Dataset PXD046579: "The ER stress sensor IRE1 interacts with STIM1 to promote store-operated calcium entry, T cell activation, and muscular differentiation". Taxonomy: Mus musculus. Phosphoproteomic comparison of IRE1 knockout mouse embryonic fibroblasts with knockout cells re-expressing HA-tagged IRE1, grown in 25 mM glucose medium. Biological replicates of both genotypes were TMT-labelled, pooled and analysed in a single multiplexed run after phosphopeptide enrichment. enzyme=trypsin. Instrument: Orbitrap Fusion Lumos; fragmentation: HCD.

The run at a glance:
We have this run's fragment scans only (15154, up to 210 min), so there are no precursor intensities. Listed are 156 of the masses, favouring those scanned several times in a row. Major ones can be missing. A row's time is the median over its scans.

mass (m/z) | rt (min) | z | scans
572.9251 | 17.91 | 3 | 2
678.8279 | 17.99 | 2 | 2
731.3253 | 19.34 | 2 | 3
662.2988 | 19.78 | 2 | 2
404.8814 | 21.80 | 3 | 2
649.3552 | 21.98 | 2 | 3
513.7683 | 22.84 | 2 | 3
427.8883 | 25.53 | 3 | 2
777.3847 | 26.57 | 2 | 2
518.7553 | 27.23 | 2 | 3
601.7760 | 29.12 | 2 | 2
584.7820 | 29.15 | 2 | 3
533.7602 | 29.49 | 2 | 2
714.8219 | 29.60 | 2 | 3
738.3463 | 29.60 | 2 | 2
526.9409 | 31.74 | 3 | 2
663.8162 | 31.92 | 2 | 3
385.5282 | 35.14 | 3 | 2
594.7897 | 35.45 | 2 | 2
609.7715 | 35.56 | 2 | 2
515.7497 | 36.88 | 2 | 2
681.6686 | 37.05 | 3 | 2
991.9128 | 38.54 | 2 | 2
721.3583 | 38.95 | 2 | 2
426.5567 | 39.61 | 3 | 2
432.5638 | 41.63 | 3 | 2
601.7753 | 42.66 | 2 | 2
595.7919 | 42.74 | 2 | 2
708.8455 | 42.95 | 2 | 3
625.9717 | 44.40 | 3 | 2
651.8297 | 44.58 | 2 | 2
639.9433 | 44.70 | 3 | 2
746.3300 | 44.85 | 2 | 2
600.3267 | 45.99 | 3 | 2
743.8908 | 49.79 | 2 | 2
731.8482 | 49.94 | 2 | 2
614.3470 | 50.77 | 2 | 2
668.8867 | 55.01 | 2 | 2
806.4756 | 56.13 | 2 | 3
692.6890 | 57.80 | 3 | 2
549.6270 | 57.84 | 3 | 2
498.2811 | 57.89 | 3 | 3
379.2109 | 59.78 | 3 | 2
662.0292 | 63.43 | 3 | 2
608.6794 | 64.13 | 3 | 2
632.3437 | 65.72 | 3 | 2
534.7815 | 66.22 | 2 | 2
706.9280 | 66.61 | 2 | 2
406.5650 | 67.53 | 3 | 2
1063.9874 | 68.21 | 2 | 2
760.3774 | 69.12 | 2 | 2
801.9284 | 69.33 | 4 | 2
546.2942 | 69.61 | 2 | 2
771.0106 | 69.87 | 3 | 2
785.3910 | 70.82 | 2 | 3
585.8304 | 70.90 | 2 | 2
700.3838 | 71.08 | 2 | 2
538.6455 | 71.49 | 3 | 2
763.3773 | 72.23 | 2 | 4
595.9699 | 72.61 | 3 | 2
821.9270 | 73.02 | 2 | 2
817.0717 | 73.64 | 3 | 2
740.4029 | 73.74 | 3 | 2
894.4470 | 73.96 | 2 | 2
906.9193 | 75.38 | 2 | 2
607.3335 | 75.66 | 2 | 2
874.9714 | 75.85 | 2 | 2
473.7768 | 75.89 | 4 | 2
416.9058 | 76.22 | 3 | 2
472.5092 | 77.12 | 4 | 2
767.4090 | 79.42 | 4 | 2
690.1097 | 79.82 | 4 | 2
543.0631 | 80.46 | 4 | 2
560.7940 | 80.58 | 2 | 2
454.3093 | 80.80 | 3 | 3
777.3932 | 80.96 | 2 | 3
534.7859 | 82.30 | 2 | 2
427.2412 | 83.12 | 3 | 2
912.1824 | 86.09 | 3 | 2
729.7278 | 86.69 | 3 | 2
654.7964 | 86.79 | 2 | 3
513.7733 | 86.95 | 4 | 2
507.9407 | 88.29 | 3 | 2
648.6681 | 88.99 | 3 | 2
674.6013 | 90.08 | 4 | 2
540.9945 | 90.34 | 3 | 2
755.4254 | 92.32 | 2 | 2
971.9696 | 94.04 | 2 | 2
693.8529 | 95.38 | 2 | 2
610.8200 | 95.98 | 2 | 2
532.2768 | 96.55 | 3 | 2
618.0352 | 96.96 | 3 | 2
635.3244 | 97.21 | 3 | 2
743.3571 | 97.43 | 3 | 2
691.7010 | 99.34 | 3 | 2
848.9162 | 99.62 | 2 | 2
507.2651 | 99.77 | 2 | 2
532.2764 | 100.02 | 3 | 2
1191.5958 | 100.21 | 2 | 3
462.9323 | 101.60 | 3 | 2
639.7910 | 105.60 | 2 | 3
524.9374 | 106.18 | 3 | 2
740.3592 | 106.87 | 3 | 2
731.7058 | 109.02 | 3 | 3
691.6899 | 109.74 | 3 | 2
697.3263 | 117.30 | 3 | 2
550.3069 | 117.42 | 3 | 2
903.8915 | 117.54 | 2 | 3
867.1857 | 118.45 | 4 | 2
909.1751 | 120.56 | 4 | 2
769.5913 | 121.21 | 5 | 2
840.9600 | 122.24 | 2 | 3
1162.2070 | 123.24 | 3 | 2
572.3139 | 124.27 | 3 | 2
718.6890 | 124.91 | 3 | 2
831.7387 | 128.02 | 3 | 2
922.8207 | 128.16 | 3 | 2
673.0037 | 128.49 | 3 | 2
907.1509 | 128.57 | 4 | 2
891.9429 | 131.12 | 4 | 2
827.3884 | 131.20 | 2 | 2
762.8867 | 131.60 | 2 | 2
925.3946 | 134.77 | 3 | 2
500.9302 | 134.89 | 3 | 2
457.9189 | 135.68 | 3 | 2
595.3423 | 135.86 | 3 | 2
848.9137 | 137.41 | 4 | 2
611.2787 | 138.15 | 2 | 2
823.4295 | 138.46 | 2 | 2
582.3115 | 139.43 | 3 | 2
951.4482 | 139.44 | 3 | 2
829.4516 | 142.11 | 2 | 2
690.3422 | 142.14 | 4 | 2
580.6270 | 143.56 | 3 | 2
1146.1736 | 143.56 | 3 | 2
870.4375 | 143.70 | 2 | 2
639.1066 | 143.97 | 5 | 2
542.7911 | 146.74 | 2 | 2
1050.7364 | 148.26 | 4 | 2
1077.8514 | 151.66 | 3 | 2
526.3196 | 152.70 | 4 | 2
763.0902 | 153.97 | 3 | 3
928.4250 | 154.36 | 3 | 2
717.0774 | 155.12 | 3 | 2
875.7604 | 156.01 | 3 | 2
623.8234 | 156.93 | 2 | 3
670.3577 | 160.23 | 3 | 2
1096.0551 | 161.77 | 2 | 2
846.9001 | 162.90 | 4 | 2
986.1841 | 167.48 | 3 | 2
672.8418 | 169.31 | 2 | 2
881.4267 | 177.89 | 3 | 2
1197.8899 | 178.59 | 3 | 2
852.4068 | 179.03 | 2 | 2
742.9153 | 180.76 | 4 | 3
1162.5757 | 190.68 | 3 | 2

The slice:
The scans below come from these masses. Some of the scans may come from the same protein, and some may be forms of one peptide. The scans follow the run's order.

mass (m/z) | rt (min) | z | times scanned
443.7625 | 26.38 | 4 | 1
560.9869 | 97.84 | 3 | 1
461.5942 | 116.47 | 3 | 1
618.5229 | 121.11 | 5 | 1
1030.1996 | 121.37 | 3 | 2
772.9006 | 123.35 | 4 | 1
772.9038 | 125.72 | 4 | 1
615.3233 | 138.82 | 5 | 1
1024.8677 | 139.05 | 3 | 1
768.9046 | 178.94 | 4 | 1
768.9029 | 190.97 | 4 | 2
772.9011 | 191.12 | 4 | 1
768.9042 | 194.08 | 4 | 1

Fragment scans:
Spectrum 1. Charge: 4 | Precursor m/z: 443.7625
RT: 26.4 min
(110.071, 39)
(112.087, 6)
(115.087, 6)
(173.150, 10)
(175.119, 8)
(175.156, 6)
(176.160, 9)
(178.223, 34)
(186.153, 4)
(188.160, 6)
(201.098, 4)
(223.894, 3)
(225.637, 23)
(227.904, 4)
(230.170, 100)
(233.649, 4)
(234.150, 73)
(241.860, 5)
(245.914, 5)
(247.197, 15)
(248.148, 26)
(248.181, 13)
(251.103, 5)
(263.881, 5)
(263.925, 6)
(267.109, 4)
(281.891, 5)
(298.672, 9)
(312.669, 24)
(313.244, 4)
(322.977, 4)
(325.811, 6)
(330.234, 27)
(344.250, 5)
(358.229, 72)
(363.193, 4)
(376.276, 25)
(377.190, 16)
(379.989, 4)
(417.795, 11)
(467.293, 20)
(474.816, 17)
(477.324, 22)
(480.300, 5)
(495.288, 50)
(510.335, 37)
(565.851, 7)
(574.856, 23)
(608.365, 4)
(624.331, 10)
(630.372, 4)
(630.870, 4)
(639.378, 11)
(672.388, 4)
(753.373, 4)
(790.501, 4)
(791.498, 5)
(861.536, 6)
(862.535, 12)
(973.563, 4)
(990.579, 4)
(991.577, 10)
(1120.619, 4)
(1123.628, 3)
Ranked matches:
1) (+229.16)-QHEEANK(+229.16)TK(+229.16) 0.99
From: PC4 and SFRS1-interacting protein (Psip1, Q99JF8)
Annotation: y(1) (376.276) | y(2) (477.324) | y(3)²⁺ (417.795) | y(4)²⁺ (474.816) | y(5)²⁺ (510.335) | y(6)²⁺ (574.856) | y(7)²⁺ (639.378) | b(1) (358.229) | b(2) (495.288) | b(2)²⁺ (248.148) | b(3) (624.331) | b(3)²⁺ (312.669) | b(4) (753.373) | b(4)²⁺ (377.190) | y(6)-H2O²⁺ (565.851) | y(7)-H2O²⁺ (630.372) | y(7)-NH3²⁺ (630.870) | a(1) (330.234) | a(2) (467.293) | int. HE (267.109) | int. EANK(+229.16) (672.388) | imm. H (110.071) | intact tag (230.170)

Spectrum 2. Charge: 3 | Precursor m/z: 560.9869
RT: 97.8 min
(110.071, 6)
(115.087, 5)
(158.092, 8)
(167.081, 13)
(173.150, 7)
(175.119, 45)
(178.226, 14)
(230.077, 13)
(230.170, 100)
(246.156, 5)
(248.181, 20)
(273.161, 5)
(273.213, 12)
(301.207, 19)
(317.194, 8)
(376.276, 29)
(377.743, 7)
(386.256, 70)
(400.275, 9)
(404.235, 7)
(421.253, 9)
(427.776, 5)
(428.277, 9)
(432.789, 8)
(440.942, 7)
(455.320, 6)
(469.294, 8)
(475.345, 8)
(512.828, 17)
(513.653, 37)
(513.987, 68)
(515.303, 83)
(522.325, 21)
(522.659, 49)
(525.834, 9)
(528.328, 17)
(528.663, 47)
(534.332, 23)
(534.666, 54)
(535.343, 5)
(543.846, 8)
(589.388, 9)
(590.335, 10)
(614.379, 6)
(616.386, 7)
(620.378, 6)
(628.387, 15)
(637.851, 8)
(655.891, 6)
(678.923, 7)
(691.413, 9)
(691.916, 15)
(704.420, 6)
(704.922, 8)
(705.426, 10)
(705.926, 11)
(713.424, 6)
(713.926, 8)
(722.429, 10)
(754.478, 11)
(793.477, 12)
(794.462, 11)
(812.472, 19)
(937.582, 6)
Ranked matches:
1) (+229.16)-AVDITT(+79.97)PK(+229.16)AAR 0.95
2) (+229.16)-AVDIT(+79.97)TPK(+229.16)AAR 0.05
These differ only in where the modification sits.
From: PC4 and SFRS1-interacting protein (Psip1, Q99JF8)
Annotation (first sequence): y(1) (175.119) | y(2) (246.156) | y(3) (317.194) | y(5)²⁺ (386.256) | b(1) (301.207) | b(2) (400.275) | b(3) (515.303) | b(4) (628.387) | y(1)-NH3 (158.092) | y(5)-NH3 (754.478) | y(5)-NH3²⁺ (377.743) | y(6)-H3PO4²⁺ (427.776) | b(6)-H3PO4 (812.472) | a(1) (273.213) | prec-H3PO4³⁺ (528.328) | intact tag (230.170)

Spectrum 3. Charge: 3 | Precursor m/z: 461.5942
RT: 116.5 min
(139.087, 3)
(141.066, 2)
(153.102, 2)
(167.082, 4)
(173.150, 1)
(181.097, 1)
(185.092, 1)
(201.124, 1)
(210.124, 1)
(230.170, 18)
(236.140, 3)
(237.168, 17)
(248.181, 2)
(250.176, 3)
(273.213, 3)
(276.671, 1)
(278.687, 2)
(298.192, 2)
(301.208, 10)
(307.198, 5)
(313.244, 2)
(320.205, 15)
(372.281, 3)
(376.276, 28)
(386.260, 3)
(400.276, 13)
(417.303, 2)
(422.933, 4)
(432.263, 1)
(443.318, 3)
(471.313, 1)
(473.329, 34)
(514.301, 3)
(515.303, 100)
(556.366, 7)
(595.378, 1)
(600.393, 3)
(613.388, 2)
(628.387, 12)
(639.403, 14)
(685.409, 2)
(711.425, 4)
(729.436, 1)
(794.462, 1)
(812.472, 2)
Compared with scan 2, the neutral mass is about 298.18 Da lighter. Recurring here: that scan's b(1), b(2), b(3) and b(4). Shifted by that mass, divided by the ion's charge: that scan's y(5)²⁺ to 237.168 (y(2)²⁺ here).
Ranked matches:
1) (+229.16)-AVDITT(+79.97)PK(+229.16) 0.99
From: PC4 and SFRS1-interacting protein (Psip1, Q99JF8)
Annotation: y(1) (376.276) | y(2) (473.329) | y(2)²⁺ (237.168) | b(1) (301.208) | b(2) (400.276) | b(3) (515.303) | b(4) (628.387) | b(5) (729.436) | y(3)-H3PO4 (556.366) | y(3)-H3PO4²⁺ (278.687) | b(5)-H2O (711.425) | b(6)-H3PO4 (812.472) | a(1) (273.213) | a(2) (372.281) | a(4) (600.393) | intact tag (230.170)

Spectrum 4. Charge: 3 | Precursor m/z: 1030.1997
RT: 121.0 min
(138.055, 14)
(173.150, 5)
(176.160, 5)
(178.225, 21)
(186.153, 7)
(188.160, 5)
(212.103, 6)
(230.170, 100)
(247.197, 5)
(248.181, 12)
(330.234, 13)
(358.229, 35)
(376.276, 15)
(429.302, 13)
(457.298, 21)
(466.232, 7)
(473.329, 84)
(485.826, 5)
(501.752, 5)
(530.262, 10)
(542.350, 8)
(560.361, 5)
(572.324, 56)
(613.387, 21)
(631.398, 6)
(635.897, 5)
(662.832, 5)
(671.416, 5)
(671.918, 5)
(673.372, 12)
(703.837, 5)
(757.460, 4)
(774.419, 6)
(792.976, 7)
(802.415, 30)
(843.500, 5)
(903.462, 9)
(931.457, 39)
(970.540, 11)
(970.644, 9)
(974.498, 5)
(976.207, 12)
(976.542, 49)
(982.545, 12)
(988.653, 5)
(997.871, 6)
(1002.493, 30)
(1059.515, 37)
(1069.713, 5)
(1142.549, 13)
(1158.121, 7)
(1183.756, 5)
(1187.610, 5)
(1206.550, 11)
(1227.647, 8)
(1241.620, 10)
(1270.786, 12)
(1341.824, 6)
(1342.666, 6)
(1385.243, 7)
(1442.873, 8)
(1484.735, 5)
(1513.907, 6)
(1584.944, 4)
Ranked matches:
1) (+229.16)-QVDTEEAGM(+15.99)VTAATASNVK(+229.16)AS(+79.97)PK(+229.16) 0.98
From: PC4 and SFRS1-interacting protein (Psip1, Q99JF8)
Annotation: y(1) (376.276) | y(2) (473.329) | b(1) (358.229) | b(2) (457.298) | b(3) (572.324) | b(4) (673.372) | b(5) (802.415) | b(6) (931.457) | b(7) (1002.493) | b(8) (1059.515) | b(9) (1206.550) | y(3)-H3PO4 (542.350) | y(4)-H3PO4 (613.387) | y(5)-H3PO4 (970.644) | y(5)-H3PO4²⁺ (485.826) | y(6)-H3PO4 (1069.713) | y(7)-H3PO4 (1183.756) | y(8)-H3PO4 (1270.786) | y(8)-H3PO4²⁺ (635.897) | y(9)-H3PO4 (1341.824) | y(9)-H3PO4²⁺ (671.416) | y(10)-H3PO4 (1442.873) | y(11)-H3PO4 (1513.907) | y(11)-H3PO4²⁺ (757.460) | y(12)-H3PO4 (1584.944) | y(12)-H3PO4²⁺ (792.976) | y(13)-H3PO4²⁺ (843.500) | b(9)-CH4SO (1142.549) | b(10)-CH4SO (1241.620) | b(11)-CH4SO (1342.666) | b(13)-CH4SO (1484.735) | a(1) (330.234) | a(2) (429.302) | a(5) (774.419) | a(6) (903.462) | a(7) (974.498) | intact tag (230.170) | y(9)-H3PO4²⁺ iso1 (671.918)

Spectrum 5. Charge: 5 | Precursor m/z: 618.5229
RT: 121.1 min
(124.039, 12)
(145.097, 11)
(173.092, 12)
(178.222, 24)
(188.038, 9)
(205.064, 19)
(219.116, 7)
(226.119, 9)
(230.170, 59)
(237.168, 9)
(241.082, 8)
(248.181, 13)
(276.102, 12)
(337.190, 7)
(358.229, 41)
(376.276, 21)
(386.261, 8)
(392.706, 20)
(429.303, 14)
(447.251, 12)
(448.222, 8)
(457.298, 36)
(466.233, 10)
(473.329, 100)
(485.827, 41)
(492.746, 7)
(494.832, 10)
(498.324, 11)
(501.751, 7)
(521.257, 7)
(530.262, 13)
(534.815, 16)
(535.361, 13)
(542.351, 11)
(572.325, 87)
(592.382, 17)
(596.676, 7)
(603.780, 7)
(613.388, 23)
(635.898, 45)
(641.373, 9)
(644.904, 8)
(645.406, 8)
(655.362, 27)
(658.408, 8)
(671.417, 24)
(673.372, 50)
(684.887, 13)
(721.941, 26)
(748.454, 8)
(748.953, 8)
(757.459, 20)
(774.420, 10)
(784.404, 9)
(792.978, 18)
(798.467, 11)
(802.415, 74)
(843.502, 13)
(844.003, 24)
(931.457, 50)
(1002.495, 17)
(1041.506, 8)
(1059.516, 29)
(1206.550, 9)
Same neutral mass as scan 4, in a different charge state and at about the same time. Shared peaks include that scan's b(4), b(5), b(6), b(7), b(8), b(9), y(1) and y(2).
Ranked matches:
1) (+229.16)-QVDTEEAGM(+15.99)VTAATASNVK(+229.16)AS(+79.97)PK(+229.16) 0.99
From: PC4 and SFRS1-interacting protein (Psip1, Q99JF8)
Annotation: y(1) (376.276) | y(2) (473.329) | y(2)²⁺ (237.168) | y(5)²⁺ (534.815) | y(7)²⁺ (641.373) | y(8)²⁺ (684.887) | b(1) (358.229) | b(2) (457.298) | b(3) (572.325) | b(4) (673.372) | b(5) (802.415) | b(6) (931.457) | b(7) (1002.495) | b(8) (1059.516) | b(9) (1206.550) | y(3)-H3PO4 (542.351) | y(4)-H3PO4 (613.388) | y(5)-H3PO4²⁺ (485.827) | y(6)-H3PO4²⁺ (535.361) | y(7)-H3PO4²⁺ (592.382) | y(8)-H3PO4²⁺ (635.898) | y(9)-H3PO4²⁺ (671.417) | y(10)-H3PO4²⁺ (721.941) | y(11)-H3PO4²⁺ (757.459) | y(12)-H3PO4²⁺ (792.978) | y(13)-H3PO4²⁺ (843.502) | b(4)-H2O (655.362) | b(5)-H2O (784.404) | b(8)-H2O (1041.506) | a(2) (429.303) | a(5) (774.420) | int. TA-CO (145.097) | int. TA (173.092) | int. GM(+15.99) (205.064) | int. AGM(+15.99) (276.102) | int. SNVK(+229.16) (658.408) | intact tag (230.170) | y(13)-H3PO4²⁺ iso1 (844.003)

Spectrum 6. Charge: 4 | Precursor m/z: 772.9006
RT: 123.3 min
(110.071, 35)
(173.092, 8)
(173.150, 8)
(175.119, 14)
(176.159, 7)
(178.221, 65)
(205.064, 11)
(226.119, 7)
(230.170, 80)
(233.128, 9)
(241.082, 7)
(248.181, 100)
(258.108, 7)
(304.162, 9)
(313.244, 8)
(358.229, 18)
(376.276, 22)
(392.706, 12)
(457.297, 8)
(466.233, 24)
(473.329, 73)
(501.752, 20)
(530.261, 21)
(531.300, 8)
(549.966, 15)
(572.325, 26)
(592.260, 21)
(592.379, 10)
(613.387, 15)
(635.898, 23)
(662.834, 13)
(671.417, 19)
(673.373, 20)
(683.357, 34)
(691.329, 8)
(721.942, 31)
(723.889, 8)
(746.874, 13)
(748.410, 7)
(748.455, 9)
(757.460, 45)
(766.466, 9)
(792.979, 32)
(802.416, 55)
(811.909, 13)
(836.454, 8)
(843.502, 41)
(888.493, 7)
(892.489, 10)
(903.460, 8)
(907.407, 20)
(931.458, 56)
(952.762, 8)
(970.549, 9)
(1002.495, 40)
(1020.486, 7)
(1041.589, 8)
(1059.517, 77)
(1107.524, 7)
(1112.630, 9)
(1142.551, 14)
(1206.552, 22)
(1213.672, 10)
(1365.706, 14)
The same neutral mass as scan 4, in a different charge state, but 2 min later. Recurring here: scan 4's b(4), b(5), b(6), b(7), b(8), b(9), y(1) and y(2).
Ranked matches:
1) (+229.16)-QVDTEEAGM(+15.99)VTAATASNVK(+229.16)AS(+79.97)PK(+229.16) 0.98
From: PC4 and SFRS1-interacting protein (Psip1, Q99JF8)
Annotation: y(1) (376.276) | y(2) (473.329) | y(13)²⁺ (892.489) | b(1) (358.229) | b(2) (457.297) | b(3) (572.325) | b(4) (673.373) | b(5) (802.416) | b(6) (931.458) | b(7) (1002.495) | b(8) (1059.517) | b(9) (1206.552) | y(4)-H3PO4 (613.387) | y(7)-H3PO4²⁺ (592.379) | y(8)-H3PO4²⁺ (635.898) | y(9)-H3PO4²⁺ (671.417) | y(10)-H3PO4²⁺ (721.942) | y(11)-H3PO4²⁺ (757.460) | y(12)-H3PO4²⁺ (792.979) | y(13)-H3PO4²⁺ (843.502) | b(9)-CH4SO (1142.551) | a(6) (903.460) | prec-H3PO4⁴⁺ (748.410) | int. TA (173.092) | int. GM(+15.99) (205.064) | int. EAG (258.108) | intact tag (230.170)

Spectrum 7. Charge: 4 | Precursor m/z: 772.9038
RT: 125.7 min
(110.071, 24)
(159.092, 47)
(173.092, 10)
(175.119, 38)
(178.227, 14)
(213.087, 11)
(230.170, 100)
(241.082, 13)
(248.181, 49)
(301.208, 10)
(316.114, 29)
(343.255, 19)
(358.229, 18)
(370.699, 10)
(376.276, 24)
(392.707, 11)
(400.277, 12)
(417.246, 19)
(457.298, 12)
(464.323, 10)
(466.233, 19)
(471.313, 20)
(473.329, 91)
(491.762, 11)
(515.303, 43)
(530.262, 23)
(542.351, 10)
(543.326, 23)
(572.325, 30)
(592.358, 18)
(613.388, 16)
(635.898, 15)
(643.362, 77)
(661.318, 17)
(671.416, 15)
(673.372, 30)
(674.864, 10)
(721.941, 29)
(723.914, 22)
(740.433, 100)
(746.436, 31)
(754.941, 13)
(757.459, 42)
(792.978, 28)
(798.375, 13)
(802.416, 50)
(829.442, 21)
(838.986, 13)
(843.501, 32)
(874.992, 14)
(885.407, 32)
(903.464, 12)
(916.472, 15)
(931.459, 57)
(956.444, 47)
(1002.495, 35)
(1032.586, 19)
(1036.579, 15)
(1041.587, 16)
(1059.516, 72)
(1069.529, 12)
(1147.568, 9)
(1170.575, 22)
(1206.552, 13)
Same neutral mass as scan 5, at another charge, but 5 min later. Shared peaks include scan 5's b(4), b(5), b(6), b(7), b(8), b(9), y(1) and y(2).
Ranked matches:
1) (+229.16)-QVDTEEAGM(+15.99)VTAATASNVK(+229.16)AS(+79.97)PK(+229.16) 0.98
From: PC4 and SFRS1-interacting protein (Psip1, Q99JF8)
Annotation: y(1) (376.276) | y(2) (473.329) | b(1) (358.229) | b(2) (457.298) | b(3) (572.325) | b(4) (673.372) | b(5) (802.416) | b(6) (931.459) | b(7) (1002.495) | b(8) (1059.516) | b(9) (1206.552) | y(3)-H3PO4 (542.351) | y(4)-H3PO4 (613.388) | y(8)-H3PO4²⁺ (635.898) | y(9)-H3PO4²⁺ (671.416) | y(10)-H3PO4²⁺ (721.941) | y(11)-H3PO4²⁺ (757.459) | y(12)-H3PO4²⁺ (792.978) | y(13)-H3PO4²⁺ (843.501) | a(6) (903.464) | intact tag (230.170)

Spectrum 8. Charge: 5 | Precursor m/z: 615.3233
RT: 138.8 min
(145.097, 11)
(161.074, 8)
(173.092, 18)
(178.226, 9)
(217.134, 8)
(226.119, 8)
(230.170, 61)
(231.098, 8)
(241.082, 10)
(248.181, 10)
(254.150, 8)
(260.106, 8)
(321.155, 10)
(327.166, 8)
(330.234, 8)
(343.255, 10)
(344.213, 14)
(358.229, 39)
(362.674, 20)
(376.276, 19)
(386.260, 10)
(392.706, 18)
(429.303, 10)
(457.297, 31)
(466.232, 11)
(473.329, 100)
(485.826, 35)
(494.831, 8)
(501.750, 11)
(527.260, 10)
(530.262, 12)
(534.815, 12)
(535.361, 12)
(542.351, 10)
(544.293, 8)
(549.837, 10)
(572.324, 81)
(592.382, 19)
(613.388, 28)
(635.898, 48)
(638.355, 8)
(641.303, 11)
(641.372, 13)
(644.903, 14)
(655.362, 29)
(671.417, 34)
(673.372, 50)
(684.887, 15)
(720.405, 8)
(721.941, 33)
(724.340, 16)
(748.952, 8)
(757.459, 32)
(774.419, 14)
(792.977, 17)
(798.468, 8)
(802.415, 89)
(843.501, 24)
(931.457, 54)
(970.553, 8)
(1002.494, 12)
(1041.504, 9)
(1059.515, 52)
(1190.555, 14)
Compared with scan 6, this peptide measures about 15.99 Da lighter. Shared peaks include that scan's b(3), b(4), b(5), b(6), b(7), b(8), y(1) and y(2). Moved by the same mass: scan 6's b(9) to 1190.555.
Ranked matches:
1) (+229.16)-QVDTEEAGMVTAATASNVK(+229.16)AS(+79.97)PK(+229.16) 0.99
From: PC4 and SFRS1-interacting protein (Psip1, Q99JF8)
Annotation: y(1) (376.276) | y(2) (473.329) | y(5)²⁺ (534.815) | y(7)²⁺ (641.372) | y(8)²⁺ (684.887) | y(9)²⁺ (720.405) | b(1) (358.229) | b(2) (457.297) | b(3) (572.324) | b(4) (673.372) | b(5) (802.415) | b(6) (931.457) | b(7) (1002.494) | b(8) (1059.515) | b(9) (1190.555) | y(3)-H3PO4 (542.351) | y(4)-H3PO4 (613.388) | y(5)-H3PO4²⁺ (485.826) | y(6)-H3PO4²⁺ (535.361) | y(7)-H3PO4²⁺ (592.382) | y(8)-H3PO4²⁺ (635.898) | y(9)-H3PO4²⁺ (671.417) | y(10)-H3PO4²⁺ (721.941) | y(11)-H3PO4²⁺ (757.459) | y(12)-H3PO4²⁺ (792.977) | y(13)-H3PO4²⁺ (843.501) | b(4)-H2O (655.362) | b(8)-H2O (1041.504) | a(1) (330.234) | a(2) (429.303) | a(5) (774.419) | int. TA-CO (145.097) | int. TA (173.092) | int. TE (231.098) | int. AGM (260.106) | intact tag (230.170)

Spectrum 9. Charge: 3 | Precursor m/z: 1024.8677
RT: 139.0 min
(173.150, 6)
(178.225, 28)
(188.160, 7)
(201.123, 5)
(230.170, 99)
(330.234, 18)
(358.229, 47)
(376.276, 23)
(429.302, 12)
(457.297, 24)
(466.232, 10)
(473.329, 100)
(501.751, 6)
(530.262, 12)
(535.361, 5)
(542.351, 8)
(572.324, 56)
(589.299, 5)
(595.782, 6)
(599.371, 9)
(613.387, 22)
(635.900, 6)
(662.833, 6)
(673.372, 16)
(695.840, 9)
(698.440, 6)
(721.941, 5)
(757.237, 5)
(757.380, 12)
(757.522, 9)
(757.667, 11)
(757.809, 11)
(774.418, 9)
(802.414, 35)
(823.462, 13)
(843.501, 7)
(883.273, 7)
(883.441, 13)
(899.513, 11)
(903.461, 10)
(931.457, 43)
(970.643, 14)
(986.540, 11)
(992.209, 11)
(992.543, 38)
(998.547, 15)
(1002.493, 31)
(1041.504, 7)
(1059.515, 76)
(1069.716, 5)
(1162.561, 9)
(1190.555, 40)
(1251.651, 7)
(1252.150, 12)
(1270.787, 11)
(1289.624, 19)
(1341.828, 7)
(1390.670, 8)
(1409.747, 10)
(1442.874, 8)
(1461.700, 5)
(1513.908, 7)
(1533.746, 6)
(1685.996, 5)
The same neutral mass as scan 8, in a different charge state and at about the same time. Shared peaks include that scan's b(4), b(5), b(6), b(7), b(8), b(9), y(1) and y(2).
Ranked matches:
1) (+229.16)-QVDTEEAGMVTAATASNVK(+229.16)AS(+79.97)PK(+229.16) 0.99
From: PC4 and SFRS1-interacting protein (Psip1, Q99JF8)
Annotation: y(1) (376.276) | y(2) (473.329) | b(1) (358.229) | b(2) (457.297) | b(3) (572.324) | b(4) (673.372) | b(5) (802.414) | b(6) (931.457) | b(7) (1002.493) | b(8) (1059.515) | b(9) (1190.555) | b(10) (1289.624) | b(11) (1390.670) | b(12) (1461.700) | y(3)-H3PO4 (542.351) | y(4)-H3PO4 (613.387) | y(5)-H3PO4 (970.643) | y(6)-H3PO4 (1069.716) | y(6)-H3PO4²⁺ (535.361) | y(8)-H3PO4 (1270.787) | y(8)-H3PO4²⁺ (635.900) | y(9)-H3PO4 (1341.828) | y(10)-H3PO4 (1442.874) | y(10)-H3PO4²⁺ (721.941) | y(11)-H3PO4 (1513.908) | y(13)-H3PO4 (1685.996) | y(13)-H3PO4²⁺ (843.501) | y(15)-H2O²⁺ (998.547) | b(8)-H2O (1041.504) | b(21)-H3PO4²⁺ (1251.651) | a(1) (330.234) | a(2) (429.302) | a(5) (774.418) | a(6) (903.461) | a(9) (1162.561) | prec-H3PO4³⁺ (992.209) | int. VT (201.123) | intact tag (230.170) | prec-H3PO4³⁺ iso1 (992.543) | b(21)-H3PO4²⁺ iso1 (1252.150)

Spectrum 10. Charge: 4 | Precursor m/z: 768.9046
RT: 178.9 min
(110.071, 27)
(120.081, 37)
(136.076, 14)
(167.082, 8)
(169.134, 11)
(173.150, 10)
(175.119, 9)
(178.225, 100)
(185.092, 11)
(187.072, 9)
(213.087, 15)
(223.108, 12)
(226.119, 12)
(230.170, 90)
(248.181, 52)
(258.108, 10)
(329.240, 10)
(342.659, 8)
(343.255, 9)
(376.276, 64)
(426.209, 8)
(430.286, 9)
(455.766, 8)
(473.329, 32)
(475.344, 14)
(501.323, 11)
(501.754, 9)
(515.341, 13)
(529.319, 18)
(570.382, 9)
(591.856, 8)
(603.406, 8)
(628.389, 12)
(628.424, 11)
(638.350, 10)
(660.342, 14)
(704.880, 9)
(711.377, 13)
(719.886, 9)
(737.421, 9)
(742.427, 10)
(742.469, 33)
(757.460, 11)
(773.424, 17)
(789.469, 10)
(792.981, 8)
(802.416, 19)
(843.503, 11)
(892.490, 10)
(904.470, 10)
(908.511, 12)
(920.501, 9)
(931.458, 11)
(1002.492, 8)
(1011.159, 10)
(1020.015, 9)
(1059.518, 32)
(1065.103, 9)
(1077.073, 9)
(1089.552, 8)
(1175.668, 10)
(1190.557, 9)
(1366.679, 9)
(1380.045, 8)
The same neutral mass as scan 9, in a different charge state, but 40 min later. Recurring here: scan 9's b(5), b(6), b(7), b(8), b(9), y(1) and y(2).
Ranked matches:
1) (+229.16)-QVDTEEAGMVTAATASNVK(+229.16)AS(+79.97)PK(+229.16) 0.70
2) (+229.16)-QVDTEEAGMVTAATAS(+79.97)NVK(+229.16)ASPK(+229.16) 0.15
3) (+229.16)-QVDTEEAGMVTAAT(+79.97)ASNVK(+229.16)ASPK(+229.16) 0.10
These differ only in where the modification sits.
From: PC4 and SFRS1-interacting protein (Psip1, Q99JF8)
Annotation (first sequence): y(1) (376.276) | y(2) (473.329) | y(13)²⁺ (892.490) | b(5) (802.416) | b(6) (931.458) | b(7) (1002.492) | b(8) (1059.518) | b(9) (1190.557) | y(11)-H3PO4²⁺ (757.460) | y(12)-H3PO4²⁺ (792.981) | y(13)-H3PO4²⁺ (843.503) | int. EAG (258.108) | intact tag (230.170)

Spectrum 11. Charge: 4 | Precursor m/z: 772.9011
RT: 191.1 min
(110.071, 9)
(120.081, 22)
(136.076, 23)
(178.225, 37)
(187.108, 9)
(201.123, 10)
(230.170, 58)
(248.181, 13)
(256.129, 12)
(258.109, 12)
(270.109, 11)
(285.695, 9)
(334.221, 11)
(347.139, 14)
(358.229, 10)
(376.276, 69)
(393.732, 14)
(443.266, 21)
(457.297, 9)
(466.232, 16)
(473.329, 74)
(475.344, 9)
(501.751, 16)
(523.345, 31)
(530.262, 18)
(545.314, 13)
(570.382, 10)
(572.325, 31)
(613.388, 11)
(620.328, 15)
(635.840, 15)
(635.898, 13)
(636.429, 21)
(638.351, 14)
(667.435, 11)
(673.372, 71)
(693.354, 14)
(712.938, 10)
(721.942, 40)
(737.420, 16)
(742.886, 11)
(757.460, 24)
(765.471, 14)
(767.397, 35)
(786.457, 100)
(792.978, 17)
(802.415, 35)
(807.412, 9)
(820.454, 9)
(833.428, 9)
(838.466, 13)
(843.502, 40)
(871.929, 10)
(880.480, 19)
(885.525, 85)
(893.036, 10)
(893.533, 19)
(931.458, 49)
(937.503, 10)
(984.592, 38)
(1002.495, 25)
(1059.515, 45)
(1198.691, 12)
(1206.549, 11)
The same neutral mass as scan 4, in a different charge state, but 70 min later. Shared peaks include scan 4's b(4), b(5), b(6), b(7), b(8), b(9), y(1) and y(2).
Ranked matches:
1) (+229.16)-QVDTEEAGM(+15.99)VTAATASNVK(+229.16)AS(+79.97)PK(+229.16) 0.98
From: PC4 and SFRS1-interacting protein (Psip1, Q99JF8)
Annotation: y(1) (376.276) | y(2) (473.329) | b(1) (358.229) | b(2) (457.297) | b(3) (572.325) | b(4) (673.372) | b(5) (802.415) | b(6) (931.458) | b(7) (1002.495) | b(8) (1059.515) | b(9) (1206.549) | y(4)-H3PO4 (613.388) | y(4)-H2O (693.354) | y(8)-H3PO4²⁺ (635.898) | y(10)-H3PO4²⁺ (721.942) | y(11)-H3PO4²⁺ (757.460) | y(12)-H3PO4²⁺ (792.978) | y(13)-H3PO4²⁺ (843.502) | y(14)-H3PO4²⁺ (893.036) | int. VT (201.123) | int. EAG (258.109) | intact tag (230.170) | y(14)-H3PO4²⁺ iso1 (893.533)

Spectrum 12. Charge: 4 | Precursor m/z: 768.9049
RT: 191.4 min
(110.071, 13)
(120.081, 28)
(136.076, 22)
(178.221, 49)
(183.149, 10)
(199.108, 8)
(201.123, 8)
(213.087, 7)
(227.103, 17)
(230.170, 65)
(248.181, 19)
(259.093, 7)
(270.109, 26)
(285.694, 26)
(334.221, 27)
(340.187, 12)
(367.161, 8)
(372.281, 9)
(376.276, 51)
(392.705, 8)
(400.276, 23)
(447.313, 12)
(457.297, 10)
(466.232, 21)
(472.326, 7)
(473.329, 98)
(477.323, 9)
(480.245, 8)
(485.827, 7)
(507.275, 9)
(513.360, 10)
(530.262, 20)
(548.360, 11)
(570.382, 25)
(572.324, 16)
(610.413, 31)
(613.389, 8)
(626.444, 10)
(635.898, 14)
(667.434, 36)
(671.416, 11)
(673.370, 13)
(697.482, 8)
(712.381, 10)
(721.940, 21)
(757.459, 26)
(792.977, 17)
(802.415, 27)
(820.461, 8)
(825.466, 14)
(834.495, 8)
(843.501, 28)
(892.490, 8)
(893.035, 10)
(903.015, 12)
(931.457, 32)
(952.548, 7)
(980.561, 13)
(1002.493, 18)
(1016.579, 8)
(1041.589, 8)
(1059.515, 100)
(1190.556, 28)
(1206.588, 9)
The same neutral mass as scan 9, in a different charge state, but 52 min later. Shared peaks include scan 9's b(4), b(5), b(6), b(7), b(8), b(9), y(1) and y(2).
Ranked matches:
1) (+229.16)-QVDTEEAGMVTAATASNVK(+229.16)AS(+79.97)PK(+229.16) 0.99
From: PC4 and SFRS1-interacting protein (Psip1, Q99JF8)
Annotation: y(1) (376.276) | y(2) (473.329) | y(13)²⁺ (892.490) | b(2) (457.297) | b(3) (572.324) | b(4) (673.370) | b(5) (802.415) | b(6) (931.457) | b(7) (1002.493) | b(8) (1059.515) | b(9) (1190.556) | y(4)-H3PO4 (613.389) | y(5)-H3PO4²⁺ (485.827) | y(8)-H3PO4²⁺ (635.898) | y(9)-H3PO4²⁺ (671.416) | y(10)-H3PO4²⁺ (721.940) | y(11)-H3PO4²⁺ (757.459) | y(12)-H3PO4²⁺ (792.977) | y(13)-H3PO4²⁺ (843.501) | y(14)-H3PO4²⁺ (893.035) | int. VT (201.123) | int. EE (259.093) | intact tag (230.170)

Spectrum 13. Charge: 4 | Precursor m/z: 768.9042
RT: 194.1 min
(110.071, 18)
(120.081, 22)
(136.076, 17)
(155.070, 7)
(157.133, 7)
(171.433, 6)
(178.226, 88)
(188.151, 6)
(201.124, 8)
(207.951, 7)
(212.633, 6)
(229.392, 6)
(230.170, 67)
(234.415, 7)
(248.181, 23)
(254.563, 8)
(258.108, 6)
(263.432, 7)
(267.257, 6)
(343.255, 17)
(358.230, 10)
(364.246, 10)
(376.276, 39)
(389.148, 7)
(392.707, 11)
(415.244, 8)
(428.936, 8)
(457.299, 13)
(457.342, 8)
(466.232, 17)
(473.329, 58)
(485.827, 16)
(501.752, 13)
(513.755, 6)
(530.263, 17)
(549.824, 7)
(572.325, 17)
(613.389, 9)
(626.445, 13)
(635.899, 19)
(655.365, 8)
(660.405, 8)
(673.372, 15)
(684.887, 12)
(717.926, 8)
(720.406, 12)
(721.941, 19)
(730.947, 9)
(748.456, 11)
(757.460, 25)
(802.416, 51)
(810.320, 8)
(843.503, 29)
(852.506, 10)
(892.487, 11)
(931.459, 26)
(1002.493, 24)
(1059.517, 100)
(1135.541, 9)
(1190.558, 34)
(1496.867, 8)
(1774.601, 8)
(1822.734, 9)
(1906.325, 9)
The same precursor as scan 12, but 3 min later. Recurring here: that scan's b(5), b(6), b(7), b(8), b(9), y(1), y(2) and y(13)²⁺.
Ranked matches:
1) (+229.16)-QVDTEEAGMVTAATASNVK(+229.16)AS(+79.97)PK(+229.16) 0.99
From: PC4 and SFRS1-interacting protein (Psip1, Q99JF8)
Annotation: y(1) (376.276) | y(2) (473.329) | y(8)²⁺ (684.887) | y(9)²⁺ (720.406) | y(13)²⁺ (892.487) | b(1) (358.230) | b(2) (457.299) | b(3) (572.325) | b(4) (673.372) | b(5) (802.416) | b(6) (931.459) | b(7) (1002.493) | b(8) (1059.517) | b(9) (1190.558) | y(4)-H3PO4 (613.389) | y(5)-H3PO4²⁺ (485.827) | y(8)-H3PO4²⁺ (635.899) | y(10)-H3PO4²⁺ (721.941) | y(11)-H3PO4²⁺ (757.460) | y(13)-H3PO4²⁺ (843.503) | b(4)-H2O (655.365) | int. VT (201.124) | int. EAG (258.108) | int. EAGM (389.148) | intact tag (230.170)

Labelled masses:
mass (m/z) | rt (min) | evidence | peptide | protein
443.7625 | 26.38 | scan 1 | (+229.16)-QHEEANK(+229.16)TK(+229.16) | Psip1
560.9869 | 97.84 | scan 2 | (+229.16)-AVDITT(+79.97)PK(+229.16)AAR (site uncertain) | Psip1
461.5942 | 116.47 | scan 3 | (+229.16)-AVDITT(+79.97)PK(+229.16) | Psip1
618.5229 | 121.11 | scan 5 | (+229.16)-QVDTEEAGM(+15.99)VTAATASNVK(+229.16)AS(+79.97)PK(+229.16) | Psip1
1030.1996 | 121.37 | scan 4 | (+229.16)-QVDTEEAGM(+15.99)VTAATASNVK(+229.16)AS(+79.97)PK(+229.16) | Psip1
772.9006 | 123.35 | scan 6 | (+229.16)-QVDTEEAGM(+15.99)VTAATASNVK(+229.16)AS(+79.97)PK(+229.16) | Psip1
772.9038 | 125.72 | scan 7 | (+229.16)-QVDTEEAGM(+15.99)VTAATASNVK(+229.16)AS(+79.97)PK(+229.16) | Psip1
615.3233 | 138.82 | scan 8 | (+229.16)-QVDTEEAGMVTAATASNVK(+229.16)AS(+79.97)PK(+229.16) | Psip1
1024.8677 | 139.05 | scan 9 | (+229.16)-QVDTEEAGMVTAATASNVK(+229.16)AS(+79.97)PK(+229.16) | Psip1
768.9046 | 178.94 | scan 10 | (+229.16)-QVDTEEAGMVTAATASNVK(+229.16)AS(+79.97)PK(+229.16) (site uncertain) | Psip1
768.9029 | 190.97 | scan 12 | (+229.16)-QVDTEEAGMVTAATASNVK(+229.16)AS(+79.97)PK(+229.16) | Psip1
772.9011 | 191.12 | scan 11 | (+229.16)-QVDTEEAGM(+15.99)VTAATASNVK(+229.16)AS(+79.97)PK(+229.16) | Psip1
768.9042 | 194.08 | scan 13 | (+229.16)-QVDTEEAGMVTAATASNVK(+229.16)AS(+79.97)PK(+229.16) | Psip1

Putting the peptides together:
- Scans 1, 2, 3, 4, 5, 6, 7, 8, 9, 10, 11, 12 and 13: 4 peptides of PC4 and SFRS1-interacting protein (Psip1, Q99JF8). These scans cover residues 136-146, 156-178 and 447-455 of its 528 residues.